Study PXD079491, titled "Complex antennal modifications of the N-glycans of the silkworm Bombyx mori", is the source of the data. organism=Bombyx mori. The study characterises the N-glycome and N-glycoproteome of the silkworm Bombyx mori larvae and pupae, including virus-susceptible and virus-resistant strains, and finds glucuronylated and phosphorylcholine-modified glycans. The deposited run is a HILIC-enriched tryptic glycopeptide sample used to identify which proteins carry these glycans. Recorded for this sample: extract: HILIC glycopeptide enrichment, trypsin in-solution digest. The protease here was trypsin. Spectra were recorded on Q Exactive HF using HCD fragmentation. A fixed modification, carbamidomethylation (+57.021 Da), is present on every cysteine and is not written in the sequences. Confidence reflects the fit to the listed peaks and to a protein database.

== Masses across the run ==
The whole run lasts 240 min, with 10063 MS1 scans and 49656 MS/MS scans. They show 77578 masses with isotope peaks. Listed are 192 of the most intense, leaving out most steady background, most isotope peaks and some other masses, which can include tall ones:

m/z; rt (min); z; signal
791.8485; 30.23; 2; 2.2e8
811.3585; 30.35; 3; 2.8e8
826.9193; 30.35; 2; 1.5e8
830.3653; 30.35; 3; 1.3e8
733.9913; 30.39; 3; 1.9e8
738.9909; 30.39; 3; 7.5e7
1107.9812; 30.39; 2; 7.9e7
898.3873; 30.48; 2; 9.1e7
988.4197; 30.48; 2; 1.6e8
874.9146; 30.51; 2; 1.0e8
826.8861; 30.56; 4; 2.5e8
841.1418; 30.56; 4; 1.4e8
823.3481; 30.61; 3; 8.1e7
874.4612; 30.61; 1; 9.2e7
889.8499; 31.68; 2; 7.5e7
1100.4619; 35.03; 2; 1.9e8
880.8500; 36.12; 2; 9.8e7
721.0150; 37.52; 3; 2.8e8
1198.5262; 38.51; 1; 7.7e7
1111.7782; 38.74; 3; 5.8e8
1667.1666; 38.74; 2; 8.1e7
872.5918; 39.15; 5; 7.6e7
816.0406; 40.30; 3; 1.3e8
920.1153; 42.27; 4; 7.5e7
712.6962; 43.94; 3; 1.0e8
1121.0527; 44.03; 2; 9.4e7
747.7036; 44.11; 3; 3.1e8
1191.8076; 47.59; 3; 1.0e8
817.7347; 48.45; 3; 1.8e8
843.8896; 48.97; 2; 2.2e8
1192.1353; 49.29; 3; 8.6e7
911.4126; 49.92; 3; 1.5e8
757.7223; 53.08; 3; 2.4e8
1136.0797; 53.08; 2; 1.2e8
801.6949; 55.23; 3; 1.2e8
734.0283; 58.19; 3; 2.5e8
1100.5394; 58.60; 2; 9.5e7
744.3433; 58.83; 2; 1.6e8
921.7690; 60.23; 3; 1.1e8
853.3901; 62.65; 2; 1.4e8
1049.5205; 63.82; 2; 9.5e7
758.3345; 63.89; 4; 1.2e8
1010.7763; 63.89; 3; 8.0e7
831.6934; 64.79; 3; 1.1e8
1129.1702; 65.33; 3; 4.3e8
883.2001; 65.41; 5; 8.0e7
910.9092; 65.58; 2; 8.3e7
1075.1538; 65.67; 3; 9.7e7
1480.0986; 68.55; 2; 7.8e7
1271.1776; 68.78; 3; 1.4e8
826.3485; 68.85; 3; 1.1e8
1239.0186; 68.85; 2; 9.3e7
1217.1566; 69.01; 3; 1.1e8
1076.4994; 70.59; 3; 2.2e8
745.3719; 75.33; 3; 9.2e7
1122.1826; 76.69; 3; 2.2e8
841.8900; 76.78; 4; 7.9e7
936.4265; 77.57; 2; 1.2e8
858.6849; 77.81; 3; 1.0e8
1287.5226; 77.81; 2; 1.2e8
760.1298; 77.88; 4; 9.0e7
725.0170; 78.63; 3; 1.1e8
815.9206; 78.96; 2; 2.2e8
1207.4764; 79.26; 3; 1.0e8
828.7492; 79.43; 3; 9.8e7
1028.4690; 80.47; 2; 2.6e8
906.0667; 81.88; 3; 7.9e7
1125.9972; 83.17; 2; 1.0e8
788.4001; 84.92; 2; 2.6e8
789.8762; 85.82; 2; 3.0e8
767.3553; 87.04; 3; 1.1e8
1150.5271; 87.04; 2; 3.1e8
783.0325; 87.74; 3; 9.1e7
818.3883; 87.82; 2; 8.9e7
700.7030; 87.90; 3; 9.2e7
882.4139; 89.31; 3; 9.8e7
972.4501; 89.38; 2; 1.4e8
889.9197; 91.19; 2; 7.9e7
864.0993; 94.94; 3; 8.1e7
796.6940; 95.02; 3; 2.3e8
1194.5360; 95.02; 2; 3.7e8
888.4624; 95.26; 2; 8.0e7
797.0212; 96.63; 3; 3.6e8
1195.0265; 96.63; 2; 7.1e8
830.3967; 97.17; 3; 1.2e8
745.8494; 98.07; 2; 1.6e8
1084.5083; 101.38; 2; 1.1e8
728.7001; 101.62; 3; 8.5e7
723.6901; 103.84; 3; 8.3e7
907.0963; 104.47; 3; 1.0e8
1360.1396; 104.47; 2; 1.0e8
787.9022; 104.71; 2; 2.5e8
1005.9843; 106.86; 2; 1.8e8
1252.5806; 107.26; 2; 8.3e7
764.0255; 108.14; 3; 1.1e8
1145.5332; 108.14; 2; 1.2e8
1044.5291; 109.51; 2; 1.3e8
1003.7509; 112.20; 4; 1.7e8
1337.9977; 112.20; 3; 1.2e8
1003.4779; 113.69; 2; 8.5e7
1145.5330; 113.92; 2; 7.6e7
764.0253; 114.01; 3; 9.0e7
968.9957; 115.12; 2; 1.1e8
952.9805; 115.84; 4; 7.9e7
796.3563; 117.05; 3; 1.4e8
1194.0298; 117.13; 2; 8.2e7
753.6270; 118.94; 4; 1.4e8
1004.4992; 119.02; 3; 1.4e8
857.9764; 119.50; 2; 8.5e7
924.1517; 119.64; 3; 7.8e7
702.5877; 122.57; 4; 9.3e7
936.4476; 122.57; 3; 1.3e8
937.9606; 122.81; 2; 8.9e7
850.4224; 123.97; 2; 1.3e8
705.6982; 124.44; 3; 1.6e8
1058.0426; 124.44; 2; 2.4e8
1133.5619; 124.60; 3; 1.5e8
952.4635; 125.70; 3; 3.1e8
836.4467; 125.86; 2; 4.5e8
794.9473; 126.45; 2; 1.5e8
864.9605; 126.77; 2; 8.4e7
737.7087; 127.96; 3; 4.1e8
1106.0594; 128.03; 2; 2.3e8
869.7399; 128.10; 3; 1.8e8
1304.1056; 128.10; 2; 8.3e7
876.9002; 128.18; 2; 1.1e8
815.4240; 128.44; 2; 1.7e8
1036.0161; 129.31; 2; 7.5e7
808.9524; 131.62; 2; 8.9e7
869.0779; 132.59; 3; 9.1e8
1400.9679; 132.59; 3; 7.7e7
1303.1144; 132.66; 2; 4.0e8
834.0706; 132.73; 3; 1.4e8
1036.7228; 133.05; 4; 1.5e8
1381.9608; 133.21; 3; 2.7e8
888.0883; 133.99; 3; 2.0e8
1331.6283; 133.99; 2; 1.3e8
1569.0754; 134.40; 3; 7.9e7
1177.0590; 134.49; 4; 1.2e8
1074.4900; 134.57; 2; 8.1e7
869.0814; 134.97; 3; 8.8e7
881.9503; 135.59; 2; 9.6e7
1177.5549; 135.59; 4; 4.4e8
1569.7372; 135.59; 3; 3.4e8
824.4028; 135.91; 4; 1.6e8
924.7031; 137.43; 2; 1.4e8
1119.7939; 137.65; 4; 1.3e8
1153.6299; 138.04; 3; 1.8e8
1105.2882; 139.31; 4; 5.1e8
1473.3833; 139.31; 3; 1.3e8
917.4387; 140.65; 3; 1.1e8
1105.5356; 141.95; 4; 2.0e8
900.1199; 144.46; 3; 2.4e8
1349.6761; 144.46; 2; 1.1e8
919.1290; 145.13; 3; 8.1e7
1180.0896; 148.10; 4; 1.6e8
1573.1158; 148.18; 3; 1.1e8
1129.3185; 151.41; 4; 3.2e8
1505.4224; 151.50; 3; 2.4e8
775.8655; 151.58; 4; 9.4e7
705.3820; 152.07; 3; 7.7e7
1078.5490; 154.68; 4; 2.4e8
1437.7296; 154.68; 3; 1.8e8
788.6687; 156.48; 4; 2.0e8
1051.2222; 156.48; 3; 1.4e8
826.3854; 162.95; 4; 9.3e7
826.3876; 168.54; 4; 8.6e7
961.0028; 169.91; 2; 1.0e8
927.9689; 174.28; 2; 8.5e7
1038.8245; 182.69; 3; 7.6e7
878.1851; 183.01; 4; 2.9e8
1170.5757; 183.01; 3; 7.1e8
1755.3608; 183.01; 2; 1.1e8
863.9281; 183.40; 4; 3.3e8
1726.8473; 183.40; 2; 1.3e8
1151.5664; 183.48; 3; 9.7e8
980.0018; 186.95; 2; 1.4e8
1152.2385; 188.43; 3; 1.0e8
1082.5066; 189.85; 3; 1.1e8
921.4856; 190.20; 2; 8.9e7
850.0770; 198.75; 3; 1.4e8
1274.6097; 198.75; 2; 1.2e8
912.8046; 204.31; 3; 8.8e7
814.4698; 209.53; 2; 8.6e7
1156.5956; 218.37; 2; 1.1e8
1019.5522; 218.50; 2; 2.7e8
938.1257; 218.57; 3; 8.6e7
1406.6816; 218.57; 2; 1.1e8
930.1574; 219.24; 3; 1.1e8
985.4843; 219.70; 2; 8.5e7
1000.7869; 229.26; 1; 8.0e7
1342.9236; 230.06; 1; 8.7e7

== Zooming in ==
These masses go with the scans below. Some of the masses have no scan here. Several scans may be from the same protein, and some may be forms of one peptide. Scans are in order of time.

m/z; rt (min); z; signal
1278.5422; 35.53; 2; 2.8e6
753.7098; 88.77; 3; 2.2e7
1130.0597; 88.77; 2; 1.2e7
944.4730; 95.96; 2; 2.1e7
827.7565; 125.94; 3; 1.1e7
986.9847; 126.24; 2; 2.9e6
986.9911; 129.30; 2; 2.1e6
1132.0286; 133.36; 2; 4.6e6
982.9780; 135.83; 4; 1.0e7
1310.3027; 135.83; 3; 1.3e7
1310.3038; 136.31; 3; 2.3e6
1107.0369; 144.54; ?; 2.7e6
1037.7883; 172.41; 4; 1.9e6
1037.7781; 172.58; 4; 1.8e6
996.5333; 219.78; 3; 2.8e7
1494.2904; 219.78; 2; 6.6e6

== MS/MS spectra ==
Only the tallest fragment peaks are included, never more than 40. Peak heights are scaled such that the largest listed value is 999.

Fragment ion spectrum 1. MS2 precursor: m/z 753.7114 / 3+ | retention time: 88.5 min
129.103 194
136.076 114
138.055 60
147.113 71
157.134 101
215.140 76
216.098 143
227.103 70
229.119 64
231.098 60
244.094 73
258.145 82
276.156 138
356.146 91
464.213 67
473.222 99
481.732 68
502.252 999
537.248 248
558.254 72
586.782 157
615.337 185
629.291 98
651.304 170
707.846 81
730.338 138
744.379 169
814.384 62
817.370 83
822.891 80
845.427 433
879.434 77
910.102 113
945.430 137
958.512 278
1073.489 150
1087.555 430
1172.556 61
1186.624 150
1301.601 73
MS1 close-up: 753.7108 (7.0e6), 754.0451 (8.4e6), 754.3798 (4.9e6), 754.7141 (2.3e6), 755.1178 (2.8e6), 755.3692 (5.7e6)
Peaks accounted for:
- 147.113: y1 +K
- 276.156: y2 +E
- 502.252: y4 +PE
- 615.337: y5 +I
- 744.379: y6 +E
- 845.427: y7 +T
- 958.512: y8 +I
- 1087.555: y9 +E
- 1186.624: y10 +V
- 244.094: b2 +NE
- 558.254: b5 +KGE
- 629.291: b6 +A
- 730.338: b7 +T
- 817.370: b8 +S
- 945.430: b9 +Q
- 473.222: b9++
- 1073.489: b10 +Q
- 537.248: b10++
- 1172.556: b11 +V
- 586.782: b11++
- 1301.601: b12 +E
- 651.304: b12++
- 707.846: b13++ +I
- 822.891: b15++ +TE
- 879.434: b16++ +I
- 129.103: y1-H2O
- 258.145: y2-H2O
- 464.213: b9-H2O++
- 814.384: b15-NH3++
- 216.098: a2
- 215.140: IT internal
- 227.103: PE internal
- 229.119: VE internal
- 231.098: TE internal
- 356.146: PEE internal
Proposed peptide: NEKGEATSQQVEITEIPEEK
Assignment confidence: 99%
Protein: Hemolin (A0A8R2M820)

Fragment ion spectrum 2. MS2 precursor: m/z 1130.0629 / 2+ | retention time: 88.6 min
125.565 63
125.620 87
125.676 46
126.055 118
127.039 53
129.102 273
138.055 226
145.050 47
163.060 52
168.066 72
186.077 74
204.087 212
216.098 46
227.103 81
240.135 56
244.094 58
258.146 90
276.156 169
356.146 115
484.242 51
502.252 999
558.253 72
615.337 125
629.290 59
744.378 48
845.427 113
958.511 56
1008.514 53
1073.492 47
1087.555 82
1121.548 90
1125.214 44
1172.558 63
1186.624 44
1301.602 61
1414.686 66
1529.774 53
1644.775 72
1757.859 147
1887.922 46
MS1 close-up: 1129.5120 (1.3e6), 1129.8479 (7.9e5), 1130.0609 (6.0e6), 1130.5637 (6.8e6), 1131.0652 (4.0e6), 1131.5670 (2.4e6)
The same neutral mass as scan 1, at another charge and at about the same time. Shared peaks include that scan's y2, y4, y5, y6, y7, y8, y9 and y10.
Peaks accounted for:
- 276.156: y2 +EK
- 502.252: y4 +PE
- 615.337: y5 +I
- 744.378: y6 +E
- 845.427: y7 +T
- 958.511: y8 +I
- 1087.555: y9 +E
- 1186.624: y10 +V
- 1529.774: y13 +SQQ
- 1887.922: y17
- 1008.514: y18++ +K
- 244.094: b2 +NE
- 558.253: b5 +KGE
- 629.290: b6 +A
- 1073.492: b10
- 1172.558: b11 +V
- 1301.602: b12 +E
- 1414.686: b13 +I
- 1644.775: b15 +TE
- 1757.859: b16 +I
- 129.102: y1-H2O
- 258.146: y2-H2O
- 484.242: y4-H2O
- 216.098: a2
- 1121.548: precursor-NH3++
- 227.103: PE internal
- 356.146: PEE internal
Proposed peptide: NEKGEATSQQVEITEIPEEK
Assignment confidence: 99%
Protein: Hemolin (A0A8R2M820)

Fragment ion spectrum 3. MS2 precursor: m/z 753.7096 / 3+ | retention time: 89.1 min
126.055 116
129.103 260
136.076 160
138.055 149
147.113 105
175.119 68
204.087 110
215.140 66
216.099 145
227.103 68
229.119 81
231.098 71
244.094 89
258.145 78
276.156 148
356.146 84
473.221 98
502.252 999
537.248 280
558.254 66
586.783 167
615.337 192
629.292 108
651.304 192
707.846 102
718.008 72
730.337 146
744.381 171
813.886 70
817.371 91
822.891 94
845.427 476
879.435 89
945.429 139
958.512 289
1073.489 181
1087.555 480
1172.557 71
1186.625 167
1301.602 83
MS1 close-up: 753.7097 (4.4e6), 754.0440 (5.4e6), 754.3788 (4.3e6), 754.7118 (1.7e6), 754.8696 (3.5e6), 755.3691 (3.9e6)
Same neutral mass as scan 2, at another charge and at about the same time. The peaks in common include that scan's y2, y4, y5, y6, y7, y8, y9 and y10.
Peaks accounted for:
- 147.113: y1 +K
- 276.156: y2 +E
- 502.252: y4 +PE
- 615.337: y5 +I
- 744.381: y6 +E
- 845.427: y7 +T
- 958.512: y8 +I
- 1087.555: y9 +E
- 1186.625: y10 +V
- 244.094: b2 +NE
- 558.254: b5 +KGE
- 629.292: b6 +A
- 730.337: b7 +T
- 817.371: b8 +S
- 945.429: b9 +Q
- 473.221: b9++
- 1073.489: b10 +Q
- 537.248: b10++
- 1172.557: b11 +V
- 586.783: b11++
- 1301.602: b12 +E
- 651.304: b12++
- 707.846: b13++ +I
- 822.891: b15++ +TE
- 879.435: b16++ +I
- 129.103: y1-H2O
- 258.145: y2-H2O
- 813.886: b15-H2O++
- 216.099: a2
- 215.140: IT internal
- 227.103: PE internal
- 229.119: VE internal
- 231.098: TE internal
- 356.146: PEE internal
Proposed peptide: NEKGEATSQQVEITEIPEEK
Assignment confidence: 99%
Protein: Hemolin (A0A8R2M820)

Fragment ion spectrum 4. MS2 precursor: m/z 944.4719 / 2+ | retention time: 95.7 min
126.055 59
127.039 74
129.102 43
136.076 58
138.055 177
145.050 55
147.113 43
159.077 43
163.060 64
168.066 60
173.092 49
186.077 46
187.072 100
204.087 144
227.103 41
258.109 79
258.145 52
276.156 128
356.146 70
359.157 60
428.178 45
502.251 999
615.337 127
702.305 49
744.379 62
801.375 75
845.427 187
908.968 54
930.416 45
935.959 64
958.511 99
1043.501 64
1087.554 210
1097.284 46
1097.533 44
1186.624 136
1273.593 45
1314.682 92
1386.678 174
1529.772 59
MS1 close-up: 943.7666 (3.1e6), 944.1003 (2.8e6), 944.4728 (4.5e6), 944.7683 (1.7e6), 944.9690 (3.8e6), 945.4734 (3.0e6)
Against scan 3, this peptide measures about 371.18 Da lighter. Recurring here: scan 3's y2, y4, y5, y6, y7, y8, y9 and y10. Shifted by that mass: scan 3's b5 to 187.072 (b2 here), b6 to 258.109 (b3 here), b7 to 359.157 (b4 here), b10 to 702.305 (b7 here), b11 to 801.375 (b8 here).
Peaks accounted for:
- 147.113: y1 +K
- 276.156: y2 +E
- 502.251: y4 +PE
- 615.337: y5 +I
- 744.379: y6 +E
- 845.427: y7 +T
- 958.511: y8 +I
- 1087.554: y9 +E
- 1186.624: y10 +V
- 1314.682: y11 +Q
- 1529.772: y13 +SQ
- 187.072: b2 +GE
- 258.109: b3 +A
- 359.157: b4 +T
- 702.305: b7 +SQQ
- 801.375: b8 +V
- 930.416: b9 +E
- 1043.501: b10 +I
- 1273.593: b12 +TE
- 1386.678: b13 +I
- 129.102: y1-H2O
- 258.145: y2-H2O
- 428.178: b5-H2O
- 159.077: a2
- 935.959: precursor-NH3++
- 173.092: AT internal
- 227.103: PE internal
- 356.146: PEE internal
Proposed peptide: GEATSQQVEITEIPEEK
Assignment confidence: 99%
Protein: Hemolin (A0A8R2M820)

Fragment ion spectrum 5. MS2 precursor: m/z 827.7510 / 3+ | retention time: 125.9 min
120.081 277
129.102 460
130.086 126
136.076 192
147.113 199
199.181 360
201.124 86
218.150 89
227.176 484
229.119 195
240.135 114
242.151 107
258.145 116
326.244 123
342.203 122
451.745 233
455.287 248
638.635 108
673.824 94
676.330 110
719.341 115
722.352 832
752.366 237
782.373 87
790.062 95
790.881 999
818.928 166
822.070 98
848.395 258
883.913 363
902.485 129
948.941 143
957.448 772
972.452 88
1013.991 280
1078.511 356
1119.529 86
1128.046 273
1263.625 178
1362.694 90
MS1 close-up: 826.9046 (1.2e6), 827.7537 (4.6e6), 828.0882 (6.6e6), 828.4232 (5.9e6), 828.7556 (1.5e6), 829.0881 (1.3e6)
Peaks accounted for:
- 147.113: y1 +K
- 1263.625: y10
- 1362.694: y11 +V
- 258.145: b2 +KE
- 972.452: b8
- 1119.529: b9 +F
- 129.102: y1-H2O
- 130.086: y1-NH3
- 240.135: b2-H2O
- 822.070: precursor-NH3+++
- 120.081: imm(F)
- 136.076: imm(Y)
Proposed peptide: KEEVVEEEFVDDYERPVLEK
Assignment confidence: 90%
Protein: a variant or close relative of Hemolin (A0A8R2M820)

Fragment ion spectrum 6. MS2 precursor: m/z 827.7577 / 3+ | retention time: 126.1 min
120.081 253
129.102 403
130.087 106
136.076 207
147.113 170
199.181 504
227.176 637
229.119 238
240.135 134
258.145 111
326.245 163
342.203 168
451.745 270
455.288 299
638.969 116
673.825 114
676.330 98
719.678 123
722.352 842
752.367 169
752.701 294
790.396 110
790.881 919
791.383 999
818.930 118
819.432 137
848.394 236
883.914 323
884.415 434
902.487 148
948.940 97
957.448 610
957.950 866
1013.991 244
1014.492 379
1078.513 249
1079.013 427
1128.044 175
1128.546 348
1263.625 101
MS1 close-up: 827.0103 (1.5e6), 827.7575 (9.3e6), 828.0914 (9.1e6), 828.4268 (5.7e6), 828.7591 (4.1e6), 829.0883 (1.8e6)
Same precursor as scan 5 and at about the same time. The peaks in common include scan 5's b2, y1 and y10.
Peaks accounted for:
- 147.113: y1 +K
- 1263.625: y10
- 258.145: b2 +KE
- 129.102: y1-H2O
- 130.087: y1-NH3
- 240.135: b2-H2O
- 120.081: imm(F)
- 136.076: imm(Y)
Proposed peptide: KEEVVEEEFVDDYERPVLEK
Assignment confidence: 75%
Alternative assignments: KKEVVEEEFVDDYERPVLEK as its M+1 isotope (10%)
The fragments do not clearly separate these candidates.
Protein: a variant or close relative of Hemolin (A0A8R2M820), if the peptide is right

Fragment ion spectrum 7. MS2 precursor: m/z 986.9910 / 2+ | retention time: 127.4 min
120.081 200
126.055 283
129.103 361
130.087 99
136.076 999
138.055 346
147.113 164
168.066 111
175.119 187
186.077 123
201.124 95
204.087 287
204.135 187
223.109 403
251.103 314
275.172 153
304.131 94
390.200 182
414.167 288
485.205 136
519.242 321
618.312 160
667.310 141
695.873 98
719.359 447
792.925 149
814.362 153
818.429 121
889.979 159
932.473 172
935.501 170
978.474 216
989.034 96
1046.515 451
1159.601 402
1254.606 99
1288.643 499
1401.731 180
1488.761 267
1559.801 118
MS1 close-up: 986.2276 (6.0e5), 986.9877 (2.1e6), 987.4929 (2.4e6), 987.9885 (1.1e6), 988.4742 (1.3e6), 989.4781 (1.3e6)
Peaks accounted for:
- 147.113: y1 +K
- 204.135: y2 +G
- 275.172: y3 +A
- 390.200: y4 +D
- 519.242: y5 +E
- 618.312: y6 +V
- 719.359: y7 +T
- 818.429: y8 +V
- 932.473: y9 +N
- 1046.515: y10 +N
- 1159.601: y11 +I
- 1288.643: y12 +E
- 1401.731: y13 +L
- 1488.761: y14 +S
- 1559.801: y15 +A
- 251.103: b2 +SY
- 414.167: b3 +Y
- 485.205: b4 +A
- 814.362: b7 +SLE
- 1254.606: b11
- 129.103: y1-H2O
- 130.087: y1-NH3
- 667.310: b6-H2O
- 223.109: a2
- 978.474: precursor-NH3++
- 201.124: SL internal
- 136.076: imm(Y)
Proposed peptide: SYYASLEINNVTVEDAGK
Assignment confidence: 99%
Protein: Hemolin (A0A8R2M820)

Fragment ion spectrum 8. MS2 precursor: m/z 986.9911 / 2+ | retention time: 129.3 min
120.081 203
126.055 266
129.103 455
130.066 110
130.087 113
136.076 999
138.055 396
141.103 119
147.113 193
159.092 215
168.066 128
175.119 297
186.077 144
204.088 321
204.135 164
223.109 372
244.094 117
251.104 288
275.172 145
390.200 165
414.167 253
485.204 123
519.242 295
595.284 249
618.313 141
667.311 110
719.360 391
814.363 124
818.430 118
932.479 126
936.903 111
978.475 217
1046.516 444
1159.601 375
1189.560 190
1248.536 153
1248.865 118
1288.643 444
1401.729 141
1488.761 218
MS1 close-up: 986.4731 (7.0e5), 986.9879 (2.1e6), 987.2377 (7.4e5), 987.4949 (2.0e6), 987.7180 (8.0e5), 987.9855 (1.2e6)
Same precursor as scan 7, but 2 min later. Recurring here: scan 7's y7, y8, y9, y10, y11, y12, y13 and y14.
Peaks accounted for:
- 147.113: y1 +K
- 204.135: y2 +G
- 275.172: y3 +A
- 390.200: y4 +D
- 519.242: y5 +E
- 618.313: y6 +V
- 719.360: y7 +T
- 818.430: y8 +V
- 932.479: y9 +N
- 1046.516: y10 +N
- 1159.601: y11 +I
- 1288.643: y12 +E
- 1401.729: y13 +L
- 1488.761: y14 +S
- 251.104: b2 +SY
- 414.167: b3 +Y
- 485.204: b4 +A
- 814.363: b7 +SLE
- 129.103: y1-H2O
- 130.087: y1-NH3
- 667.311: b6-H2O
- 223.109: a2
- 978.475: precursor-NH3++
- 244.094: DAG internal
- 136.076: imm(Y)
Proposed peptide: SYYASLEINNVTVEDAGK
Assignment confidence: 99%
Protein: Hemolin (A0A8R2M820)

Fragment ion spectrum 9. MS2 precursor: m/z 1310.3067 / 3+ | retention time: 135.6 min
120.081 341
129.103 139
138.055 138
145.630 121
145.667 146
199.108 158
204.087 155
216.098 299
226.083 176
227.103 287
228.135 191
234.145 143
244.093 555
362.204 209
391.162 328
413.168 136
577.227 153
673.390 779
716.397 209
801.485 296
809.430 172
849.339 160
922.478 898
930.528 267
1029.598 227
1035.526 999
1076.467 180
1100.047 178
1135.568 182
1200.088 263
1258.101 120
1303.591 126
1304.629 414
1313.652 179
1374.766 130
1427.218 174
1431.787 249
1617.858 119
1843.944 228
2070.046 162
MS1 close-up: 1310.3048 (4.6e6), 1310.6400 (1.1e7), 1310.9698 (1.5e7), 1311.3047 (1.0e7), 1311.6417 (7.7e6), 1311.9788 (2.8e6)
Peaks accounted for:
- 234.145: y2 +SK
- 362.204: y3 +Q
- 673.390: y6 +PTI
- 801.485: y7 +K
- 930.528: y8 +E
- 1029.598: y9 +V
- 1374.766: y12 +PTF
- 1431.787: y13 +G
- 716.397: y13++
- 1617.858: y15 +GE
- 809.430: y15++
- 1843.944: y17 +PE
- 922.478: y17++
- 2070.046: y19 +PE
- 1035.526: y19++
- 1100.047: y20++ +E
- 1135.568: y21++ +A
- 1200.088: y22++ +E
- 1313.652: y24++ +NI
- 1427.218: y26++ +NL
- 244.093: b2 +NE
- 391.162: b3 +F
- 577.227: b5 +GE
- 849.339: b8 +SNA
- 1076.467: b10 +NL
- 1303.591: b12 +NL
- 129.103: y1-H2O
- 226.083: b2-H2O
- 216.098: a2
- 1304.629: precursor-NH3+++
- 199.108: PT internal
- 227.103: EP internal
- 228.135: NL internal
- 413.168: EPEG internal
- 120.081: imm(F)
Proposed peptide: NEFGESNANLNLNIEAEPEPEGEGPTFVEKPTIQSK
Assignment confidence: 50%
Alternative assignments: NEFGESNANINLNIEAEPEPEGEGPTFVEKPTIQSK (50%)
These differ only by I and L, which have the same mass.
Protein: Hemolin (A0A8R2M820)

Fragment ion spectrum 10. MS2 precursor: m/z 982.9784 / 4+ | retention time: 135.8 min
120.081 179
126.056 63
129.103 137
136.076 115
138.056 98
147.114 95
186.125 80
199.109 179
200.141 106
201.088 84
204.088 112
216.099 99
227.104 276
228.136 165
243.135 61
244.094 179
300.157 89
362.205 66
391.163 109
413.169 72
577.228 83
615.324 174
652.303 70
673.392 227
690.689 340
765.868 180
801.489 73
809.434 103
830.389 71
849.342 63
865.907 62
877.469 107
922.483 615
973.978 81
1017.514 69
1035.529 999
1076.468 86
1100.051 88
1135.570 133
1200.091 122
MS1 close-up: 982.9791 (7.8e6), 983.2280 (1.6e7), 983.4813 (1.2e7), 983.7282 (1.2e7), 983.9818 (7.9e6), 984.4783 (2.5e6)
Peaks accounted for:
- 147.114: y1 +K
- 362.205: y3 +QS
- 673.392: y6 +PTI
- 801.489: y7 +K
- 809.434: y15++
- 922.483: y17++ +PE
- 615.324: y17+++
- 1035.529: y19++ +PE
- 690.689: y19+++
- 1100.051: y20++ +E
- 1135.570: y21++ +A
- 1200.091: y22++ +E
- 244.094: b2 +NE
- 391.163: b3 +F
- 577.228: b5 +GE
- 849.342: b8 +SNA
- 1076.468: b10 +NL
- 129.103: y1-H2O
- 216.099: a2
- 199.109: PT internal
- 200.141: NL-CO internal
- 201.088: EA internal
- 227.104: EP internal
- 228.136: NL internal
- 243.135: IE internal
- 413.169: EPEG internal
- 120.081: imm(F)
Proposed peptide: NEFGESNANLNLNIEAEPEPEGEGPTFVEKPTIQSK
Assignment confidence: 45%
Alternative assignments: NEFGESNANINLNIEAEPEPEGEGPTFVEKPTIQSK (45%)
These differ only by I and L, which have the same mass.
Protein: Hemolin (A0A8R2M820)

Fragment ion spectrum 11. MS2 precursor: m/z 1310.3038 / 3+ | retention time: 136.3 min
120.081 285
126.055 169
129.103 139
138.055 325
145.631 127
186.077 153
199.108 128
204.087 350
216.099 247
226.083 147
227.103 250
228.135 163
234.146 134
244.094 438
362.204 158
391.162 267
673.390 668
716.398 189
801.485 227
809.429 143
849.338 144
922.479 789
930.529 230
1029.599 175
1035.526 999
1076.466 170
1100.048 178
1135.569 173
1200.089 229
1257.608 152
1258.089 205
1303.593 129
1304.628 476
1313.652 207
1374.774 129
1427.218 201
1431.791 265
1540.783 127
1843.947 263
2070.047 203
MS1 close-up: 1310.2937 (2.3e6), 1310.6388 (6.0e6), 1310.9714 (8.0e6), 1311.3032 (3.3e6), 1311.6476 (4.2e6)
Peaks accounted for:
- 234.146: y2 +SK
- 362.204: y3 +Q
- 673.390: y6 +PTI
- 801.485: y7 +K
- 930.529: y8 +E
- 1029.599: y9 +V
- 1374.774: y12 +PTF
- 1431.791: y13 +G
- 716.398: y13++
- 809.429: y15++ +GE
- 1843.947: y17 +PE
- 922.479: y17++
- 2070.047: y19 +PE
- 1035.526: y19++
- 1100.048: y20++ +E
- 1135.569: y21++ +A
- 1200.089: y22++ +E
- 1313.652: y24++ +NI
- 1427.218: y26++ +NL
- 1540.783: y28++ +NL
- 244.094: b2 +NE
- 391.162: b3 +F
- 849.338: b8
- 1076.466: b10 +NL
- 1303.593: b12 +NL
- 129.103: y1-H2O
- 226.083: b2-H2O
- 216.099: a2
- 1304.628: precursor-NH3+++
- 199.108: PT internal
- 227.103: EP internal
- 228.135: NL internal
- 120.081: imm(F)
Proposed peptide: NEFGESNANLNLNIEAEPEPEGEGPTFVEKPTIQSK
Assignment confidence: 50%
Alternative assignments: NEFGESNANINLNIEAEPEPEGEGPTFVEKPTIQSK (50%)
These differ only by I and L, which have the same mass.
Protein: Hemolin (A0A8R2M820)

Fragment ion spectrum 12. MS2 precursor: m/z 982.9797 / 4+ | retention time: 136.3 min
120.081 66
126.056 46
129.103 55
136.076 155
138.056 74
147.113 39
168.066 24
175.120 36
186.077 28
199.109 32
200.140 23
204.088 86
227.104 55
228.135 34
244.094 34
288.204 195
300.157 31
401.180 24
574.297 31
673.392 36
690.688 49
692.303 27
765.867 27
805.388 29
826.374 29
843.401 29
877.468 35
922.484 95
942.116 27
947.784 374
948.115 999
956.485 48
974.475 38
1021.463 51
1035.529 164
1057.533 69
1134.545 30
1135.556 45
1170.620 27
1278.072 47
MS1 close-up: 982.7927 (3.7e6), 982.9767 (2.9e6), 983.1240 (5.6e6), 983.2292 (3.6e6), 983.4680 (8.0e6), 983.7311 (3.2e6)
Peaks accounted for:
- 147.113: y1 +K
- 673.392: y6
- 922.484: y17++
- 1035.529: y19++ +PE
- 690.688: y19+++
- 244.094: b2 +NE
- 129.103: y1-H2O
- 120.081: imm(F)
Proposed peptide: NEFGESNANLNLNIEAEPEPEGEGPTFVEKPTIQSK
Assignment confidence: 30%
Alternative assignments: NEFGESNANINLNIEAEPEPEGEGPTFVEKPTIQSK (30%)
These differ only by I and L, which have the same mass.
Protein: Hemolin (A0A8R2M820), if the peptide is right

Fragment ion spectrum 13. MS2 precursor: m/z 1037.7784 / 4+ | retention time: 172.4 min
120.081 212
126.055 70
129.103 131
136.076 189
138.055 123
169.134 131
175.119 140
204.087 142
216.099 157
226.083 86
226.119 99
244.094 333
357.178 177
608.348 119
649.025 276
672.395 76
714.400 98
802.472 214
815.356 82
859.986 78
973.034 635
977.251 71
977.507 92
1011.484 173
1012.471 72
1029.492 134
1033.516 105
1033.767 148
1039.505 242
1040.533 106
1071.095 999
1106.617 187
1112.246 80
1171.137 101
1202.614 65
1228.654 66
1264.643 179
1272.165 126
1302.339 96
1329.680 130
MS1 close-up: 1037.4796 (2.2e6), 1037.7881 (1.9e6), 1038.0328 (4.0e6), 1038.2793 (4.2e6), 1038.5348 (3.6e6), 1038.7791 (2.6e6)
Peaks accounted for:
- 175.119: y1 +R
- 608.348: y10++
- 672.395: y11++ +K
- 802.472: y13++ +FI
- 859.986: y14++ +D
- 973.034: y16++ +PE
- 649.025: y16+++
- 1071.095: y18++ +PV
- 714.400: y18+++
- 1106.617: y19++ +A
- 1171.137: y20++ +E
- 1228.654: y21++ +D
- 1272.165: y22++ +S
- 1329.680: y23++ +D
- 1040.533: y27+++
- 1202.614: y32+++
- 1264.643: y34+++ +GE
- 1302.339: y35+++ +L
- 244.094: b2 +NE
- 357.178: b3 +L
- 815.356: b8
- 1029.492: b10 +TI
- 226.083: b2-H2O
- 1011.484: b10-H2O
- 1012.471: b10-NH3
- 216.099: a2
- 1033.516: precursor-NH3++++
- 120.081: imm(F)
- 1033.767: precursor-NH3++++ isotope
Proposed peptide: NELGESNATISLNFDSDEAPVPEDFIKPTFTERPVIR
Assignment confidence: 90%
Protein: Hemolin (A0A8R2M820)

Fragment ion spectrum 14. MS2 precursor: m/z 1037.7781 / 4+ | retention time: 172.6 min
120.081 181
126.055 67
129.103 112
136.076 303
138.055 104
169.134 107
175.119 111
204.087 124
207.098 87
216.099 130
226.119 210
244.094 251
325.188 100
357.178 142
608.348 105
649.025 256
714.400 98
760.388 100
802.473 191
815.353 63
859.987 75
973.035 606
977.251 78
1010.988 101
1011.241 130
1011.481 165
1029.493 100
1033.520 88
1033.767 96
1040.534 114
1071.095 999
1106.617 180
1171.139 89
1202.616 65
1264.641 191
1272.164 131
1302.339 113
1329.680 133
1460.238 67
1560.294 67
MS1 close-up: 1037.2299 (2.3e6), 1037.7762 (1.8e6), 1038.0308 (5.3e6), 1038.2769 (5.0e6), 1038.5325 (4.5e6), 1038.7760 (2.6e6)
Same precursor as scan 13 and at about the same time. The peaks in common include scan 13's y19++, y20++, y22++, y23++, y27+++, y32+++, y34+++ and y35+++.
Peaks accounted for:
- 175.119: y1 +R
- 608.348: y10++
- 802.473: y13++ +FIK
- 859.987: y14++ +D
- 973.035: y16++ +PE
- 649.025: y16+++
- 1071.095: y18++ +PV
- 714.400: y18+++
- 1106.617: y19++ +A
- 1171.139: y20++ +E
- 1272.164: y22++ +SD
- 1329.680: y23++ +D
- 1460.238: y25++ +NF
- 1560.294: y27++ +SL
- 1040.534: y27+++
- 1202.616: y32+++
- 1264.641: y34+++ +GE
- 1302.339: y35+++ +L
- 244.094: b2 +NE
- 357.178: b3 +L
- 815.353: b8
- 1029.493: b10 +TI
- 1011.481: b10-H2O
- 216.099: a2
- 1033.520: precursor-NH3++++
- 120.081: imm(F)
- 1033.767: precursor-NH3++++ isotope
Proposed peptide: NELGESNATISLNFDSDEAPVPEDFIKPTFTERPVIR
Assignment confidence: 90%
Protein: Hemolin (A0A8R2M820)

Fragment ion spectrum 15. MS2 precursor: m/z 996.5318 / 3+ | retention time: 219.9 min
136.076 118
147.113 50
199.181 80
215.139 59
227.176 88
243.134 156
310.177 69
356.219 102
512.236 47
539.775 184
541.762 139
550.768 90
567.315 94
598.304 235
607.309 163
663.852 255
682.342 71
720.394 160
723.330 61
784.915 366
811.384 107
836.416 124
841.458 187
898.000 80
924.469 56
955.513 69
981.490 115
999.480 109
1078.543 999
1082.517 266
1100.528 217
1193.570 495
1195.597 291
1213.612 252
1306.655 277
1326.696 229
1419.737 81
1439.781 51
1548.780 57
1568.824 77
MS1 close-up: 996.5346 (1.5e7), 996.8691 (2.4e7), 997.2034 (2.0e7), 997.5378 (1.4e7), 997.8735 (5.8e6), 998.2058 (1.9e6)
Peaks accounted for:
- 147.113: y1 +K
- 310.177: y2 +Y
- 567.315: y5 +SGL
- 682.342: y6 +D
- 811.384: y7 +E
- 924.469: y8 +I
- 981.490: y9 +G
- 1078.543: y10 +P
- 539.775: y10++
- 1193.570: y11 +D
- 1306.655: y12 +I
- 1419.737: y13 +L
- 1548.780: y14 +E
- 243.134: b2 +IE
- 723.330: b6
- 836.416: b7 +I
- 999.480: b8 +Y
- 1100.528: b9 +T
- 550.768: b9++
- 1213.612: b10 +I
- 607.309: b10++
- 1326.696: b11 +I
- 663.852: b11++
- 1439.781: b12 +L
- 720.394: b12++
- 1568.824: b13 +E
- 784.915: b13++
- 841.458: b14++ +L
- 898.000: b15++ +I
- 955.513: b16++ +D
- 1082.517: b9-H2O
- 541.762: b9-H2O++
- 1195.597: b10-H2O
- 598.304: b10-H2O++
- 215.139: a2
- 199.181: II-CO internal
- 227.176: II internal
- 356.219: ILE internal
- 512.236: PGIED internal
- 136.076: imm(Y)
Proposed peptide: IEVHEDIYTIILELIDPGIEDSGLYK
Assignment confidence: 99%
Protein: Hemolin (A0A8R2M820)

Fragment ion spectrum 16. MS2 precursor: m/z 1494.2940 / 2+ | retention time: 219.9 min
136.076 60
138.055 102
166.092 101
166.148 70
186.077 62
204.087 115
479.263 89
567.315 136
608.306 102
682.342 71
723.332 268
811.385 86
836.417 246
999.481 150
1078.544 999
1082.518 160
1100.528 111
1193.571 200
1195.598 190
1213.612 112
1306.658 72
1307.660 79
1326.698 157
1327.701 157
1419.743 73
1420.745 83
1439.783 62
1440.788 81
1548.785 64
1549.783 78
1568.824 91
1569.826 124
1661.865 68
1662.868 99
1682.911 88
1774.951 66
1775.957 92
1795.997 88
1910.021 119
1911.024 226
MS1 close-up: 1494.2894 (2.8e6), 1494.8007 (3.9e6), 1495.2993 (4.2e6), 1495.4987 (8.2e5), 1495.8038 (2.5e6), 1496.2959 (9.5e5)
The same neutral mass as scan 15, in a different charge state and at about the same time. Shared peaks include that scan's y5, y6, y7, y10, y11, y12, y13 and y14.
Peaks accounted for:
- 567.315: y5
- 682.342: y6 +D
- 811.385: y7 +E
- 1078.544: y10 +PGI
- 1193.571: y11 +D
- 1306.658: y12 +I
- 1419.743: y13 +L
- 1548.785: y14 +E
- 1661.865: y15 +L
- 1774.951: y16 +I
- 479.263: b4
- 608.306: b5 +E
- 723.332: b6 +D
- 836.417: b7 +I
- 999.481: b8 +Y
- 1100.528: b9 +T
- 1213.612: b10 +I
- 1326.698: b11 +I
- 1439.783: b12 +L
- 1568.824: b13 +E
- 1910.021: b16 +LID
- 1082.518: b9-H2O
- 1195.598: b10-H2O
- 136.076: imm(Y)
- 1307.660: y12 isotope
- 1327.701: b11 isotope
- 1420.745: y13 isotope
- 1440.788: b12 isotope
- 1549.783: y14 isotope
- 1569.826: b13 isotope
- 1662.868: y15 isotope
- 1775.957: y16 isotope
- 1911.024: b16 isotope
Proposed peptide: IEVHEDIYTIILELIDPGIEDSGLYK
Assignment confidence: 99%
Protein: Hemolin (A0A8R2M820)

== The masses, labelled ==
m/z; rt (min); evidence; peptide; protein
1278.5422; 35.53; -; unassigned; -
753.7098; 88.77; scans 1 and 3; NEKGEATSQQVEITEIPEEK; Hemolin (A0A8R2M820)
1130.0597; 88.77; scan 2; NEKGEATSQQVEITEIPEEK; Hemolin (A0A8R2M820)
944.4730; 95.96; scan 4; GEATSQQVEITEIPEEK; Hemolin (A0A8R2M820)
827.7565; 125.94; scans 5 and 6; KEEVVEEEFVDDYERPVLEK; a variant or close relative of Hemolin (A0A8R2M820)
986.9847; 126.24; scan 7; SYYASLEINNVTVEDAGK; Hemolin (A0A8R2M820)
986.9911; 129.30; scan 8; SYYASLEINNVTVEDAGK; Hemolin (A0A8R2M820)
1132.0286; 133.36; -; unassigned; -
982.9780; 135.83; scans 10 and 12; NEFGESNANLNLNIEAEPEPEGEGPTFVEKPTIQSK (I or L uncertain); Hemolin (A0A8R2M820)
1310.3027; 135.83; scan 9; NEFGESNANLNLNIEAEPEPEGEGPTFVEKPTIQSK (I or L uncertain); Hemolin (A0A8R2M820)
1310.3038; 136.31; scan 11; NEFGESNANLNLNIEAEPEPEGEGPTFVEKPTIQSK (I or L uncertain); Hemolin (A0A8R2M820)
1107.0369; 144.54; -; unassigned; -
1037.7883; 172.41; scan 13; NELGESNATISLNFDSDEAPVPEDFIKPTFTERPVIR; Hemolin (A0A8R2M820)
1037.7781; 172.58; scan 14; NELGESNATISLNFDSDEAPVPEDFIKPTFTERPVIR; Hemolin (A0A8R2M820)
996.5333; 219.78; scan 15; IEVHEDIYTIILELIDPGIEDSGLYK; Hemolin (A0A8R2M820)
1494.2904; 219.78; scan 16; IEVHEDIYTIILELIDPGIEDSGLYK; Hemolin (A0A8R2M820)

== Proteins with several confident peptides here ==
- Scans 1, 2, 3, 4, 5, 7, 8, 9, 10, 11, 13, 14, 15 and 16: 7 peptides of Hemolin (A0A8R2M820) or of its close relatives. Scans 6 and 12 may belong here too.